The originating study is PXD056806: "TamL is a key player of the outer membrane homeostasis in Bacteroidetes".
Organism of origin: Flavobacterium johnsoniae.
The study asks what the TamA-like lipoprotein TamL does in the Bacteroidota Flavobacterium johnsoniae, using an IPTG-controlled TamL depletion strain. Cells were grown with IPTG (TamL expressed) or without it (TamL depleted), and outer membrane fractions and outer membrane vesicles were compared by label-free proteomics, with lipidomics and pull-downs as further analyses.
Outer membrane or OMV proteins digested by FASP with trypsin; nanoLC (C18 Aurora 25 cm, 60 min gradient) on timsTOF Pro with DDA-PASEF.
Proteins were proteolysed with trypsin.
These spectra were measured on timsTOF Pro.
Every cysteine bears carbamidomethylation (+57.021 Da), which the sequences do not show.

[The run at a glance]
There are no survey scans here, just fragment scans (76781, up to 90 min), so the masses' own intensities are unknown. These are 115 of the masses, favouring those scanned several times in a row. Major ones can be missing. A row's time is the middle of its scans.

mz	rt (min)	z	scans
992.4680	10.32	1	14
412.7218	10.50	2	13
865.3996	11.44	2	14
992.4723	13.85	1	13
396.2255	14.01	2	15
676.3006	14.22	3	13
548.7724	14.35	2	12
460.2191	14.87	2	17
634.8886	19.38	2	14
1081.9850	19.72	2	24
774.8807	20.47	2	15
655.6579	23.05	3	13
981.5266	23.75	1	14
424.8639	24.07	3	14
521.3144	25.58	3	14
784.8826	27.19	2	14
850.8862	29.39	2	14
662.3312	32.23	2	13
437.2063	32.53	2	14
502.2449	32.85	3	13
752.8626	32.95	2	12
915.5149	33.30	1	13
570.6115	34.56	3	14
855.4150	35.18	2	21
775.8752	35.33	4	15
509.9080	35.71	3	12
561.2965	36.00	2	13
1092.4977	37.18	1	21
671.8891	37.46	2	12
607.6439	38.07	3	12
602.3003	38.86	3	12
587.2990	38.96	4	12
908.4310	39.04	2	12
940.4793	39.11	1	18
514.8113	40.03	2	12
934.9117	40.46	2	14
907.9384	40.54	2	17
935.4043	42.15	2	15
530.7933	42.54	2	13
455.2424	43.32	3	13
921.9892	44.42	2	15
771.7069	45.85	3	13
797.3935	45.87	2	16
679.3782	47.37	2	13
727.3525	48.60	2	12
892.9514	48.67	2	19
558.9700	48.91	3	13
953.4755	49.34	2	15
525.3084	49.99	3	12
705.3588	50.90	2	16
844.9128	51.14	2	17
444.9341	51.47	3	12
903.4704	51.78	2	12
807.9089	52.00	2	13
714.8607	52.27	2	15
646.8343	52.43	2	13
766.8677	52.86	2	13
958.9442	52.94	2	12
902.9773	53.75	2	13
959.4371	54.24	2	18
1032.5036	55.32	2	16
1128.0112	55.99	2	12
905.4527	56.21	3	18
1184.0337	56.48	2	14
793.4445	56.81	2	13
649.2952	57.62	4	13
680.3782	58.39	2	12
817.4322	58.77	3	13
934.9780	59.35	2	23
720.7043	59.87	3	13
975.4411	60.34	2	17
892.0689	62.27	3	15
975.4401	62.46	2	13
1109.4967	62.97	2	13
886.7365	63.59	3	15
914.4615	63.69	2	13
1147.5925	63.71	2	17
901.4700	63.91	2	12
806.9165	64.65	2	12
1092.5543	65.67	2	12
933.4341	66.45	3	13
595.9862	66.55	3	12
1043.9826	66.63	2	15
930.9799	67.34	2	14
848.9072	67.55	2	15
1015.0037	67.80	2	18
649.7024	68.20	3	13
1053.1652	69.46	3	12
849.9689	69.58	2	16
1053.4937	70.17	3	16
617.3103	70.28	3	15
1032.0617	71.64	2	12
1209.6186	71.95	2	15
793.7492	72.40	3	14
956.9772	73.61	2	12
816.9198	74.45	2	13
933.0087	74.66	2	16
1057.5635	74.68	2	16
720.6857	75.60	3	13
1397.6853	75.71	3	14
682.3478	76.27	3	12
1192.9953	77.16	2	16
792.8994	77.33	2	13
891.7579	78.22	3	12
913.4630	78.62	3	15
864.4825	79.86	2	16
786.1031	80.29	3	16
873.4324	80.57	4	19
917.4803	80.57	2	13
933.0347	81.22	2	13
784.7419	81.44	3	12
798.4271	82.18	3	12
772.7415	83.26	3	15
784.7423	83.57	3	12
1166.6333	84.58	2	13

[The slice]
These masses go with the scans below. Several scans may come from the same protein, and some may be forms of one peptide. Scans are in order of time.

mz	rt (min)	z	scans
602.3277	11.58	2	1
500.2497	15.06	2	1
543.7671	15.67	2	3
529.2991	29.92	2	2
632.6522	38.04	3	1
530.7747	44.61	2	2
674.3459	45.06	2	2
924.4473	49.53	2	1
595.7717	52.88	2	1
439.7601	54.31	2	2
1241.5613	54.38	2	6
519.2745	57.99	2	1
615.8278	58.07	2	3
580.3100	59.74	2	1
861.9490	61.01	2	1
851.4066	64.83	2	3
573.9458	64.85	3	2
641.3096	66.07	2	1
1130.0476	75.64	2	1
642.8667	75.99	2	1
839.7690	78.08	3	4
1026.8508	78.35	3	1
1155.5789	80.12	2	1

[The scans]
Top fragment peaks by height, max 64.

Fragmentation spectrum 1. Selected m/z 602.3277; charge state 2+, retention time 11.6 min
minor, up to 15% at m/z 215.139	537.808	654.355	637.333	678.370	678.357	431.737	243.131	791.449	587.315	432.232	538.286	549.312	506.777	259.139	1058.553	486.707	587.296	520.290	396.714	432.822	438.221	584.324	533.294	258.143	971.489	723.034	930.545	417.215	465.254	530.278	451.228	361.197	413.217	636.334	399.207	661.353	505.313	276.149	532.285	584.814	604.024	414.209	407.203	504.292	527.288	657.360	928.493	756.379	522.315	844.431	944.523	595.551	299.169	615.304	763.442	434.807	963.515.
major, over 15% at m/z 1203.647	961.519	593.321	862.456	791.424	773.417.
Putative peptide: ELVAHQLHEK
Assignment confidence: 99%
Protein: Two component, sigma54 specific, transcriptional regulator, Fis family (Fjoh_5047, A5F9S0)
Peak labels:
1203.65 → precursor
961.52 → y8
593.32 → precursor-H2O++
862.46 → y7
791.42 → y6
773.42 → b7-H2O
215.14 → a2
537.81 → y9++
654.36 → y5
637.33 → y5-NH3
678.36 → b6
431.74 → y7++
243.13 → b2
791.45 → b7
258.14 → y2-H2O
413.22 → y3
636.33 → y5-H2O
532.29 → b5-H2O
928.49 → b8
844.43 → y7-H2O

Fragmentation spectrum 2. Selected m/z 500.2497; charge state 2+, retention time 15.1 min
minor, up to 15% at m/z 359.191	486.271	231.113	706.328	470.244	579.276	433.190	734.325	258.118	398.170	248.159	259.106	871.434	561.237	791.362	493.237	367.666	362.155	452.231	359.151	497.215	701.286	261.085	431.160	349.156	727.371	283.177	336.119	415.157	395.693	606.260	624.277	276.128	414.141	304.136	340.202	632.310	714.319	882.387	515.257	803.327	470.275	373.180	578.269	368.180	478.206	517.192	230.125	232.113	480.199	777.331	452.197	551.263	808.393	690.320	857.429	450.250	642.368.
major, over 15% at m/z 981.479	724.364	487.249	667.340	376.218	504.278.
Putative peptide: QFGYQQTK
Assignment confidence: 99%
Protein: Uncharacterized protein (Fjoh_3442, A5FEB7)
Peak labels:
724.36 → y6
487.25 → y4-NH3
667.34 → y5
376.22 → y3
504.28 → y4
359.19 → y3-NH3
486.27 → y4-H2O
734.33 → b6-H2O
248.16 → y2
259.11 → b2-NH3
871.43 → y7
606.26 → b5-H2O
624.28 → b5
478.21 → b4-H2O

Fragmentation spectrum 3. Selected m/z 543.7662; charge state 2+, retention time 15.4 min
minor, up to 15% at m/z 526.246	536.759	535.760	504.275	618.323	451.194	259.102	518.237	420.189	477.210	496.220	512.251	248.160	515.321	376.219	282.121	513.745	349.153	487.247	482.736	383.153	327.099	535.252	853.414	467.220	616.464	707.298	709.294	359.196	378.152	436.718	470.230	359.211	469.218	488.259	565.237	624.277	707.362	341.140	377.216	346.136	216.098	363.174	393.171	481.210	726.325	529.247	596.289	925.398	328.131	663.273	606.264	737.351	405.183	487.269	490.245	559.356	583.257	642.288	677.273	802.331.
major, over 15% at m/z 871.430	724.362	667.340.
Compared with scan 2, the neutral mass is about 87.03 Da heavier. Shared peaks include that scan's y2, y3, y4, y5, y6 and y7.
Putative peptide: SQFGYQQTK
Assignment confidence: 99%
Protein: Uncharacterized protein (Fjoh_3442, A5FEB7)
Peak labels:
871.43 → y7
724.36 → y6
667.34 → y5
504.28 → y4
420.19 → b4
477.21 → internal GYQQ
496.22 → internal QFGY
248.16 → y2
376.22 → y3
349.15 → internal GYQ
487.25 → y4-NH3
535.25 → precursor-NH3++
853.41 → y7-H2O
359.20 → y3-NH3
565.24 → b5-H2O
346.14 → b3-NH3
216.10 → b2
583.26 → b5

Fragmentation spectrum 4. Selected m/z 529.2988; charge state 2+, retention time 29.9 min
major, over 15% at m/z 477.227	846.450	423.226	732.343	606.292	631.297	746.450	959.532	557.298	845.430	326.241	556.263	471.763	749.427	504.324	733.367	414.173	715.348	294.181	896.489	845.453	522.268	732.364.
Putative peptide: VLITGPN[+0.9840]GTGK
Assignment confidence: 70%
Other candidates: something unlisted 30%
Protein: Two component, sigma54 specific, transcriptional regulator, Fis family (Fjoh_5047, A5F9S0), if the peptide is right
Peak labels:
477.23 → y5
423.23 → y9++
732.34 → y8
631.30 → y7
845.43 → y9
326.24 → b3
556.26 → y6-H2O

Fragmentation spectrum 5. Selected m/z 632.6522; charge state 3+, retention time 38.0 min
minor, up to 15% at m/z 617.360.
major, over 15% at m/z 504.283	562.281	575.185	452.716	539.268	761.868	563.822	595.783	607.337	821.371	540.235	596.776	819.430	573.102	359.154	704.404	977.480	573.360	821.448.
Putative peptide: GTIFLDEIGDMSLSAQAK
Assignment confidence: 60%
Other candidates: something unlisted 40%
Protein: Two component, sigma54 specific, transcriptional regulator, Fis family (Fjoh_5047, A5F9S0), if the peptide is right
Peak labels:
504.28 → y5
704.40 → y7
617.36 → y6

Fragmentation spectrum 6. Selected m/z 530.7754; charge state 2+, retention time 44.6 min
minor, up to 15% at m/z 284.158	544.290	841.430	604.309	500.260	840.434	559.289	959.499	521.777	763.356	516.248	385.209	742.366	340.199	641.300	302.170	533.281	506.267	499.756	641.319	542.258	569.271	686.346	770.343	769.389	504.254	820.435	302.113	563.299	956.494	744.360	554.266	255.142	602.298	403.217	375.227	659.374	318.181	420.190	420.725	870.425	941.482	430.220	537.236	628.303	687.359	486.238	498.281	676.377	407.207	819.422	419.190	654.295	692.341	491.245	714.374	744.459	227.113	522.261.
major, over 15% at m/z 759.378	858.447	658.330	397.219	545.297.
Putative peptide: TTVTNFGLAH
Assignment confidence: 99%
Protein: Uncharacterized protein (Fjoh_3442, A5FEB7)
Peak labels:
759.38 → y7
858.45 → y8
658.33 → y6
397.22 → y4
284.16 → b3-H2O
544.29 → y5
841.43 → y8-NH3
840.43 → y8-H2O
959.50 → y9
521.78 → precursor-H2O++
385.21 → b4-H2O
340.20 → y3
641.30 → y6-NH3
302.17 → b3
403.22 → b4
318.18 → internal FGL
420.19 → internal TNFG
420.73 → y8-H2O++
941.48 → y9-H2O
227.11 → y2
522.26 → precursor-NH3++

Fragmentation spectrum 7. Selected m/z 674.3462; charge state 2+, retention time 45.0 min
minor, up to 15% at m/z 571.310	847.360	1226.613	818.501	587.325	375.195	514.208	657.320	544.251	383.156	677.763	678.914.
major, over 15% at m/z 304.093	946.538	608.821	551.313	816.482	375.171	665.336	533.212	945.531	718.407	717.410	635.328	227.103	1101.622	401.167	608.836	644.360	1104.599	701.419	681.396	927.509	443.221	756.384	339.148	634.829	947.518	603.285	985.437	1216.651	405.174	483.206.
Putative peptide: MDGVEVLEEAKK
Assignment confidence: 99%
Protein: Two component, sigma54 specific, transcriptional regulator, Fis family (Fjoh_5047, A5F9S0)
Peak labels:
304.09 → b3
608.82 → y11++
551.31 → y10++
816.48 → y7
665.34 → precursor-H2O++
945.53 → y8
717.41 → y6
1101.62 → y10
401.17 → internal DGVE
927.51 → y8-H2O
1216.65 → y11

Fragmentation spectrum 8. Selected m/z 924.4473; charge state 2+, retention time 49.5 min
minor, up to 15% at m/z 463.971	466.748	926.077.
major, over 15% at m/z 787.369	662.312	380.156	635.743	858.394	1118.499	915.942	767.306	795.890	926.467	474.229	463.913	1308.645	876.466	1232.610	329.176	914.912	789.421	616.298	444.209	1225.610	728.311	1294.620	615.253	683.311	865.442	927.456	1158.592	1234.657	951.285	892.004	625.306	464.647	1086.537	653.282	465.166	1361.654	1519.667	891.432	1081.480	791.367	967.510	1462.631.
Putative peptide: EKQTEFLNAYYDAQK
Assignment confidence: 90%
Protein: Glucosylceramidase (SAMN05444388_101372, A0A1M5GE51)
Peak labels:
787.37 → y6
915.94 → precursor-NH3++
795.89 → y13++
876.47 → b7
1232.61 → y10
616.30 → b5
444.21 → y4-NH3
1361.65 → y11

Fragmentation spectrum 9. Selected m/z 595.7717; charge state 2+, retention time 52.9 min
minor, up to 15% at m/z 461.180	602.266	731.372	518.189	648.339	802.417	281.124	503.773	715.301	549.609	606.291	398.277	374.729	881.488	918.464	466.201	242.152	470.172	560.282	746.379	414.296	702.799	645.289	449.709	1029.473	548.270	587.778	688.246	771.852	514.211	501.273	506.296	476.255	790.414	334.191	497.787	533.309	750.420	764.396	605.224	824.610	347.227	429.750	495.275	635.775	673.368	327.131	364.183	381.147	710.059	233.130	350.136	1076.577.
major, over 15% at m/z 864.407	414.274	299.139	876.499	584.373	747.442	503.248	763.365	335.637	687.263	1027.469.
Putative peptide: YYTDDWSLK
Assignment confidence: 99%
Protein: DUF3570 domain-containing protein (Fjoh_3759, A5FDE8)
Peak labels:
864.41 → y7
299.14 → a2
763.37 → y6
1027.47 → y8
518.19 → internal TDDW
648.34 → y5
533.31 → y4
347.23 → y3
327.13 → b2

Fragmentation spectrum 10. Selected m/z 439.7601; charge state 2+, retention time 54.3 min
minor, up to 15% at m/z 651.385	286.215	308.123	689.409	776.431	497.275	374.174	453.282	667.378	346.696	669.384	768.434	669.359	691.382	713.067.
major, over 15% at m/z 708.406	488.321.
Putative peptide: GIGYSLLR
Assignment confidence: 90%
Protein: Glucosylceramidase (SAMN05444388_101372, A0A1M5GE51)
Peak labels:
708.41 → y6
488.32 → y4
651.39 → y5
308.12 → internal GYS
691.38 → y6-NH3

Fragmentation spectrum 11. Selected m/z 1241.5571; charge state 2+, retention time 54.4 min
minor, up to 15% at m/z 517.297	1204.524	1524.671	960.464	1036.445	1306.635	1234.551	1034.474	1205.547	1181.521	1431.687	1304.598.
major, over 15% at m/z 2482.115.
Putative peptide: ILSEENDSYQVDEAEDGAAGLEK
Assignment confidence: 60%
Other candidates: something unlisted 40%
Protein: Two component, sigma54 specific, transcriptional regulator, Fis family (Fjoh_5047, A5F9S0), if the peptide is right
Peak labels:
2482.12 → precursor
517.30 → y5
1204.52 → y12
960.46 → y10
1431.69 → y14

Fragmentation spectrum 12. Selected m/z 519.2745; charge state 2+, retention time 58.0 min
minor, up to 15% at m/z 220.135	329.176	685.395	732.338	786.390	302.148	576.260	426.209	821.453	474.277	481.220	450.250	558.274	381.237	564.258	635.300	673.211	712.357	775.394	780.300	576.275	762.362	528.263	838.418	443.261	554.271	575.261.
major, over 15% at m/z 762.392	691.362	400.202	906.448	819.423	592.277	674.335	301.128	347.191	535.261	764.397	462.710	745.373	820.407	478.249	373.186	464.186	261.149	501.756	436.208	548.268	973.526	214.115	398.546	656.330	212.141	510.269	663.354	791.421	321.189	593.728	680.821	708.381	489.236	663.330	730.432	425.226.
Putative peptide: KYWNVAGSL
Assignment confidence: 98%
Protein: Uncharacterized protein (Fjoh_3442, A5FEB7)
Peak labels:
762.39 → b6
691.36 → b5
906.45 → b8
819.42 → b7
592.28 → b4
674.34 → b5-NH3
347.19 → y4
745.37 → b6-NH3
478.25 → b3
373.19 → b6-NH3++
510.27 → precursor-H2O++
791.42 → a7
329.18 → y4-H2O
450.25 → a3
575.26 → b4-NH3

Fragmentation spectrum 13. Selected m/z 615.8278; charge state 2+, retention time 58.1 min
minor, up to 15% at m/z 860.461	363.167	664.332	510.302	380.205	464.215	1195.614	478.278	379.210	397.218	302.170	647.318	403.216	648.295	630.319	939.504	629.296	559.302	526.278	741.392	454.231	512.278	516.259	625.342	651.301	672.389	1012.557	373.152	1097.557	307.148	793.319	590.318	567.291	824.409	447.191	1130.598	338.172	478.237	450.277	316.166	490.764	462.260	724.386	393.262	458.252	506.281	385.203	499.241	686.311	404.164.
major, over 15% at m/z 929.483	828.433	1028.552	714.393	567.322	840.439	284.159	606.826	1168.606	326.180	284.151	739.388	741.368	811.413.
Against scan 6, this peptide measures about 170.10 Da heavier. Shared peaks include that scan's b3 and b4. Moved by the same mass: scan 6's y2 to 397.22 (y4 here), y3 to 510.30 (y5 here), y4 to 567.32 (y6 here), y5 to 714.39 (y7 here), y6 to 828.43 (y8 here).
Putative peptide: TTVTNFGLAHVA
Assignment confidence: 99%
Protein: Uncharacterized protein (Fjoh_3442, A5FEB7)
Peak labels:
929.48 → y9
828.43 → y8
1028.55 → y10
714.39 → y7
567.32 → y6
284.16 → b3-H2O
606.83 → precursor-H2O++
326.18 → y3
811.41 → y8-NH3
363.17 → internal TNF
664.33 → b6
510.30 → y5
379.21 → y4-H2O
397.22 → y4
302.17 → b3
403.22 → b4
385.20 → b4-H2O

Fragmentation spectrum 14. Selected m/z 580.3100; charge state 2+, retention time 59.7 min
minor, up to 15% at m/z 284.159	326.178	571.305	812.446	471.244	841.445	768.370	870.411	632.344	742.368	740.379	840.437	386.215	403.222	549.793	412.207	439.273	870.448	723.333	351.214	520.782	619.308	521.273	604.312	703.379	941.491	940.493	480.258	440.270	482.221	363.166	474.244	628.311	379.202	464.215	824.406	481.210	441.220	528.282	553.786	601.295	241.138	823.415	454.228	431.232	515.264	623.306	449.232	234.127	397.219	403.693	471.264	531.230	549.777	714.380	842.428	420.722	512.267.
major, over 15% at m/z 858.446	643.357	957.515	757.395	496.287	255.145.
Compared with scan 13, this peptide measures about 71.04 Da lighter. The peaks in common include that scan's b4. Shifted by that mass: scan 13's y3 to 255.15 (y2 here), y4 to 326.18 (y3 here), y6 to 496.29 (y5 here), y7 to 643.36 (y6 here), y8 to 757.40 (y7 here).
Putative peptide: TTVTNFGLAHV
Assignment confidence: 99%
Protein: Uncharacterized protein (Fjoh_3442, A5FEB7)
Peak labels:
858.45 → y8
643.36 → y6
957.52 → y9
757.40 → y7
496.29 → y5
255.15 → y2
284.16 → b3-H2O
326.18 → y3
571.31 → precursor-H2O++
740.38 → y7-NH3
840.44 → y8-H2O
403.22 → b4
520.78 → y10-H2O++
521.27 → y10-NH3++
941.49 → y9-NH3 M+1
940.49 → y9-NH3
363.17 → internal TNF
379.20 → y7++
420.72 → y8-H2O++

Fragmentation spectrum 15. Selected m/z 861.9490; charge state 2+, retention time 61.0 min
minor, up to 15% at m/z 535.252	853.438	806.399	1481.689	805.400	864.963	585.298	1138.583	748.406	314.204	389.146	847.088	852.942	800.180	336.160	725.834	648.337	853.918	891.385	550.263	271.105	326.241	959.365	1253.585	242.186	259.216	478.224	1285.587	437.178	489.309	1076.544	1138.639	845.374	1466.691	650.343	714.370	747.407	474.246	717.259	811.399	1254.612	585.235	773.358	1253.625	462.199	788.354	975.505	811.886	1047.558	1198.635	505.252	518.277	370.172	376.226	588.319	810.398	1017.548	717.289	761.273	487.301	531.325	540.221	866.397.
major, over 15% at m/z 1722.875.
Putative peptide: IKNNDYDLVLCDIK
Assignment confidence: 90%
Protein: Two component, sigma54 specific, transcriptional regulator, Fis family (Fjoh_5047, A5F9S0)
Peak labels:
1722.88 → precursor
535.25 → y4
853.44 → precursor-NH3++
1481.69 → y12
805.40 → y13++
585.30 → b5
1138.58 → y9
852.94 → precursor-H2O++
648.34 → y5
242.19 → b2
845.37 → b7-H2O
747.41 → y6
1253.63 → y10
975.51 → y8

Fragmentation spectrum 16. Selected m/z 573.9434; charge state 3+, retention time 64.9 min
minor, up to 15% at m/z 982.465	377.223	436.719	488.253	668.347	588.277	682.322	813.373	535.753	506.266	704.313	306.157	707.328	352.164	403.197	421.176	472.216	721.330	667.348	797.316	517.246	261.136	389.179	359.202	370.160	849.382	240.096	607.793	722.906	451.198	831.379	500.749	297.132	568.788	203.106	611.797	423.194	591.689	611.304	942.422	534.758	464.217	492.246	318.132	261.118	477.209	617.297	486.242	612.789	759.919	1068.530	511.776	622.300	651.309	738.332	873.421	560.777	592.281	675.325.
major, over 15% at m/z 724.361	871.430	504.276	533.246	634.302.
Compared with scan 3, this peptide measures about 633.29 Da heavier. Shared peaks include scan 3's y4, y5, y6 and y7. Shifted by that mass: scan 3's b2 to 849.38 (b8 here).
Putative peptide: GAWFATSQFGYQQTK
Assignment confidence: 99%
Protein: Uncharacterized protein (Fjoh_3442, A5FEB7)
Peak labels:
724.36 → y6
871.43 → y7
504.28 → y4
533.25 → b5
634.30 → b6
982.47 → y8-NH3
707.33 → y6-NH3
721.33 → b7
667.35 → y5
849.38 → b8
831.38 → b8-H2O
297.13 → b3-H2O
534.76 → y9-H2O++
464.22 → internal TSQF
477.21 → internal GYQQ
1068.53 → y9-H2O

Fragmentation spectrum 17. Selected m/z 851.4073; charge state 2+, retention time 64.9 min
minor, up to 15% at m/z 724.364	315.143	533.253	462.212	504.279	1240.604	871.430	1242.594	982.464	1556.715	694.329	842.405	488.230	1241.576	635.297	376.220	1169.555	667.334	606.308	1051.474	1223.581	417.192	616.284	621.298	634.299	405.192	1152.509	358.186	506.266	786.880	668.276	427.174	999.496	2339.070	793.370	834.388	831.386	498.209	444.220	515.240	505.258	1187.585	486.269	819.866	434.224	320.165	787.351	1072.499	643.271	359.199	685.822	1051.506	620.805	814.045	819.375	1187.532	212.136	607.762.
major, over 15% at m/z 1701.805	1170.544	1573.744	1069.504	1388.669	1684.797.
Compared with scan 16, the neutral mass is about 18.01 Da lighter. Shared peaks include scan 16's b5, b6, y4, y5, y6 and y7. Moved by the same mass: scan 16's b8 to 831.39.
Putative peptide: GAWFATS[-18.0106]QFGYQQTK
Assignment confidence: 85%
Other candidates: something unlisted 15%
Protein: Uncharacterized protein (Fjoh_3442, A5FEB7)
Peak labels:
1701.81 → precursor
1573.74 → y13
724.36 → y6
315.14 → b3
533.25 → b5
462.21 → b4
504.28 → y4
1240.60 → y11
871.43 → y7
982.46 → y8-NH3
1556.72 → y13-NH3
694.33 → y12++
842.41 → precursor-H2O++
376.22 → y3
1169.56 → y10
667.33 → y5
606.31 → a6
1051.47 → y9-NH3
1223.58 → y11-NH3
616.28 → b6-H2O
634.30 → b6
405.19 → internal AWF
999.50 → y8
831.39 → b8
515.24 → b5-H2O
505.26 → a5
486.27 → y4-H2O
359.20 → y3-NH3
685.82 → y12-NH3++
620.81 → y11++

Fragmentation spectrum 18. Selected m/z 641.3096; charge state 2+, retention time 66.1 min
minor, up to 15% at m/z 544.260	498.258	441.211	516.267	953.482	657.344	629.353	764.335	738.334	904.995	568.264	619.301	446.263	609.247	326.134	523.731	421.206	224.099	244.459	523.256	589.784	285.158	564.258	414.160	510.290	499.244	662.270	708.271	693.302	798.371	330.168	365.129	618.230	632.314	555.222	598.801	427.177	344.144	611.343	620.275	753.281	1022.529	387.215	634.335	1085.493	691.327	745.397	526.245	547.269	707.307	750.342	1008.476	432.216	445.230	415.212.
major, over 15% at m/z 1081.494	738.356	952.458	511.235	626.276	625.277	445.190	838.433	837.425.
Putative peptide: SLEDVINCGFK
Assignment confidence: 99%
Protein: PF03932 family protein CutC (cutC, A0A1M7DJU1)
Peak labels:
1081.49 → y9
738.36 → y6
952.46 → y8
511.24 → y4
625.28 → y5
445.19 → b4
838.43 → y7 M+1
837.43 → y7
544.26 → b5
516.27 → a5
657.34 → b6
629.35 → a6
326.13 → internal EDV-H2O
330.17 → b3
365.13 → internal CGF
632.31 → precursor-H2O++
427.18 → b4-H2O
344.14 → internal EDV
526.25 → b5-H2O

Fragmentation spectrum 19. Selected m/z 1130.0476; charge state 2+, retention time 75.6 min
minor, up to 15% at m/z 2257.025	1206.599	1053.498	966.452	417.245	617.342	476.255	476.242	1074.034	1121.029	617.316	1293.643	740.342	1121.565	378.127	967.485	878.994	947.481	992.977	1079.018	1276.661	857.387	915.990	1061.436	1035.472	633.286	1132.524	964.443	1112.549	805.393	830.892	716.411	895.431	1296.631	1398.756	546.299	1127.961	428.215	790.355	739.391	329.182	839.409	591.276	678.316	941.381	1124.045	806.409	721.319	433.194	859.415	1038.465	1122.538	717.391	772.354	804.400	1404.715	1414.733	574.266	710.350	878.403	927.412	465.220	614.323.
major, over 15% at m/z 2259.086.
Putative peptide: YLAQDFDLSPYETVAENVGK
Assignment confidence: 90%
Protein: ABC-type Fe3+/spermidine/putrescine transport systems, ATPase components (SAMN05444388_103240, A0A1M7DJL4)
Peak labels:
2259.09 → precursor
1206.60 → y11
1053.50 → b9
966.45 → b8
417.25 → y4
476.26 → b4
1121.03 → precursor-H2O++
617.32 → y6
1293.64 → y12
1035.47 → b9-H2O
1132.52 → b10-H2O
591.28 → b5
721.32 → b6-NH3

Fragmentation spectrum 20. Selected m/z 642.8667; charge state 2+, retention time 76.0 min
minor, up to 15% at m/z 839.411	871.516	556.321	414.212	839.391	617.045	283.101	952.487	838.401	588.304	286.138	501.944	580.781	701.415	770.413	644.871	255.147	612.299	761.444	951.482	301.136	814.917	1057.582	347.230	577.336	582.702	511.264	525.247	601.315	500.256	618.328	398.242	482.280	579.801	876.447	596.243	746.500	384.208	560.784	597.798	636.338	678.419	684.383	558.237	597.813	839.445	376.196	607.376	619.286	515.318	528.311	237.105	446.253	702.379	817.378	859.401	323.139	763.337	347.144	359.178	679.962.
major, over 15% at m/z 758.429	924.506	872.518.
Putative peptide: VGAWIGWQIVR
Assignment confidence: 99%
Protein: GldB (gldB, Q9WWY2)
Peak labels:
758.43 → y6
871.52 → y7
414.21 → b4
701.42 → y5
770.41 → b7
1057.58 → y8
684.38 → y5-NH3

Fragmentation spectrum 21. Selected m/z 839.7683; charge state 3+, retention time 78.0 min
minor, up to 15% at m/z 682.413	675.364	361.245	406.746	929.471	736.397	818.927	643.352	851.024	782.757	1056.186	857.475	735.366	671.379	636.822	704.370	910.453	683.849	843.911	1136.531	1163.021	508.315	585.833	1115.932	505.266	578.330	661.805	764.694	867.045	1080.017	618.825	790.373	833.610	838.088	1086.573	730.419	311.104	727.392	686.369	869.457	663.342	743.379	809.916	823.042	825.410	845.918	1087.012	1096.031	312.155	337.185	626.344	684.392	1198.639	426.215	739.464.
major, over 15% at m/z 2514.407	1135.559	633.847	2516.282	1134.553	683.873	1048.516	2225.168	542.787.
Putative peptide: ESELKVNQVGLSVSGGFDYFITK
Assignment confidence: 90%
Protein: Uncharacterized protein (Fjoh_3442, A5FEB7)
Peak labels:
1135.56 → b21++
633.85 → b12-H2O++
1134.55 → y10
683.87 → b13-NH3++
542.79 → b10++
361.25 → y3
671.38 → y5
910.45 → b8-H2O
508.32 → y4
505.27 → b9-H2O++
727.39 → b14-NH3++
686.37 → b6

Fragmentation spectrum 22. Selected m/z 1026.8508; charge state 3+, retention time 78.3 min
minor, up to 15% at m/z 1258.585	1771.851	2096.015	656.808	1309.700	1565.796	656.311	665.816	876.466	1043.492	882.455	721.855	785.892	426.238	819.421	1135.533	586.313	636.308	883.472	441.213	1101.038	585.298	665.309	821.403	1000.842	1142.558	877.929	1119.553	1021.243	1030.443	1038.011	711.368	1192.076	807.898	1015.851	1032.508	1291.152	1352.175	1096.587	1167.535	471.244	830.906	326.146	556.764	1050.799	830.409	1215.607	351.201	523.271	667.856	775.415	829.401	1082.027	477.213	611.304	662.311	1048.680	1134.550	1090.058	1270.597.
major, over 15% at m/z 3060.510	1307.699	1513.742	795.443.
Putative peptide: HVANVDPFYNTALAGSNPNLTSPLSFGFK
Assignment confidence: 99%
Protein: Uncharacterized protein (Fjoh_3442, A5FEB7)
Peak labels:
1307.70 → y12
1513.74 → b14
795.44 → y7
1258.59 → b11
1771.85 → b17
2096.02 → b20
656.81 → b12-NH3++
1565.80 → y15
656.31 → b12-H2O++
665.82 → b12++ M+1
1043.49 → b9
882.46 → y8
721.86 → b13++
785.89 → b15++
636.31 → b6
585.30 → y5
665.31 → b12++
1142.56 → b22++
711.37 → y13++
1291.15 → b25++
1096.59 → y10
326.15 → internal NPN
351.20 → y3
829.40 → b16++

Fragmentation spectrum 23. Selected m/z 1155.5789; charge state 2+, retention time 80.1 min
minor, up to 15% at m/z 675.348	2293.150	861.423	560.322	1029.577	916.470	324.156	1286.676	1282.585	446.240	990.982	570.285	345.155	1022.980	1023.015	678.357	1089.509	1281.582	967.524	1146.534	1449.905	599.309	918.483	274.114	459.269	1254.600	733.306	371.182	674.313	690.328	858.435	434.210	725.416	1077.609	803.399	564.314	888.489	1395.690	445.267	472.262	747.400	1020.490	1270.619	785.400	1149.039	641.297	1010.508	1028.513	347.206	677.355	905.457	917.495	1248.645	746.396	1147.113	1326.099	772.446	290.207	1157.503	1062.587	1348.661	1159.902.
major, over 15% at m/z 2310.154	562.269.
Putative peptide: GFSAQAIQLLQEYDWTGNIR
Assignment confidence: 90%
Protein: Two component, sigma54 specific, transcriptional regulator, Fis family (Fjoh_5047, A5F9S0)
Peak labels:
2310.15 → precursor
562.27 → b6
675.35 → b7
861.42 → y7
560.32 → y5
1029.58 → b10
1286.68 → b12
1282.59 → y10 M+1
345.16 → b4-H2O
1281.58 → y10
459.27 → y4
803.40 → b8
785.40 → b8-H2O
641.30 → y10++
746.40 → y6

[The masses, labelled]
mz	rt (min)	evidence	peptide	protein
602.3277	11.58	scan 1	ELVAHQLHEK	Two component, sigma54 specific, transcriptional regulator, Fis family (A5F9S0)
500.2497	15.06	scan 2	QFGYQQTK	Uncharacterized protein (A5FEB7)
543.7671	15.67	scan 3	SQFGYQQTK	Uncharacterized protein (A5FEB7)
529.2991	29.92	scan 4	VLITGPN[+0.9840]GTGK (uncertain)	Two component, sigma54 specific, transcriptional regulator, Fis family (A5F9S0), if the peptide is right
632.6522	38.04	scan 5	GTIFLDEIGDMSLSAQAK (uncertain)	Two component, sigma54 specific, transcriptional regulator, Fis family (A5F9S0), if the peptide is right
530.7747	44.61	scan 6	TTVTNFGLAH	Uncharacterized protein (A5FEB7)
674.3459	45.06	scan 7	MDGVEVLEEAKK	Two component, sigma54 specific, transcriptional regulator, Fis family (A5F9S0)
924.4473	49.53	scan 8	EKQTEFLNAYYDAQK	Glucosylceramidase (A0A1M5GE51)
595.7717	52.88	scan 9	YYTDDWSLK	DUF3570 domain-containing protein (A5FDE8)
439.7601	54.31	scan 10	GIGYSLLR	Glucosylceramidase (A0A1M5GE51)
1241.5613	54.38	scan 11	ILSEENDSYQVDEAEDGAAGLEK (uncertain)	Two component, sigma54 specific, transcriptional regulator, Fis family (A5F9S0), if the peptide is right
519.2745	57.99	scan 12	KYWNVAGSL	Uncharacterized protein (A5FEB7)
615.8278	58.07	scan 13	TTVTNFGLAHVA	Uncharacterized protein (A5FEB7)
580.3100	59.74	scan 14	TTVTNFGLAHV	Uncharacterized protein (A5FEB7)
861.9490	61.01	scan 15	IKNNDYDLVLCDIK	Two component, sigma54 specific, transcriptional regulator, Fis family (A5F9S0)
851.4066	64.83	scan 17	GAWFATS[-18.0106]QFGYQQTK	Uncharacterized protein (A5FEB7)
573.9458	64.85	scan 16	GAWFATSQFGYQQTK	Uncharacterized protein (A5FEB7)
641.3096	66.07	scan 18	SLEDVINCGFK	cutC
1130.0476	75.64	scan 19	YLAQDFDLSPYETVAENVGK	ABC-type Fe3+/spermidine/putrescine transport systems, ATPase components (A0A1M7DJL4)
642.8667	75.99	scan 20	VGAWIGWQIVR	gldB
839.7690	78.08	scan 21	ESELKVNQVGLSVSGGFDYFITK	Uncharacterized protein (A5FEB7)
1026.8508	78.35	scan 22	HVANVDPFYNTALAGSNPNLTSPLSFGFK	Uncharacterized protein (A5FEB7)
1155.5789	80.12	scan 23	GFSAQAIQLLQEYDWTGNIR	Two component, sigma54 specific, transcriptional regulator, Fis family (A5F9S0)

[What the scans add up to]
- Scans 1, 7, 15 and 23: 4 peptides of Two component, sigma54 specific, transcriptional regulator, Fis family (Fjoh_5047, A5F9S0). These scans cover residues 43-56, 60-71, 176-185 and 340-359 of its 387 residues. Scans 4, 5 and 11 may belong here too.
- Scans 2, 3, 6, 12, 13, 14, 16, 17, 21 and 22: 9 peptides of Uncharacterized protein (Fjoh_3442, A5FEB7). These scans cover residues 28-42, 99-107, 124-146 and 172-209 of its 212 residues.
- Scans 8 and 10: 2 peptides of Glucosylceramidase (SAMN05444388_101372, A0A1M5GE51). These scans cover residues 104-126 of its 487 residues.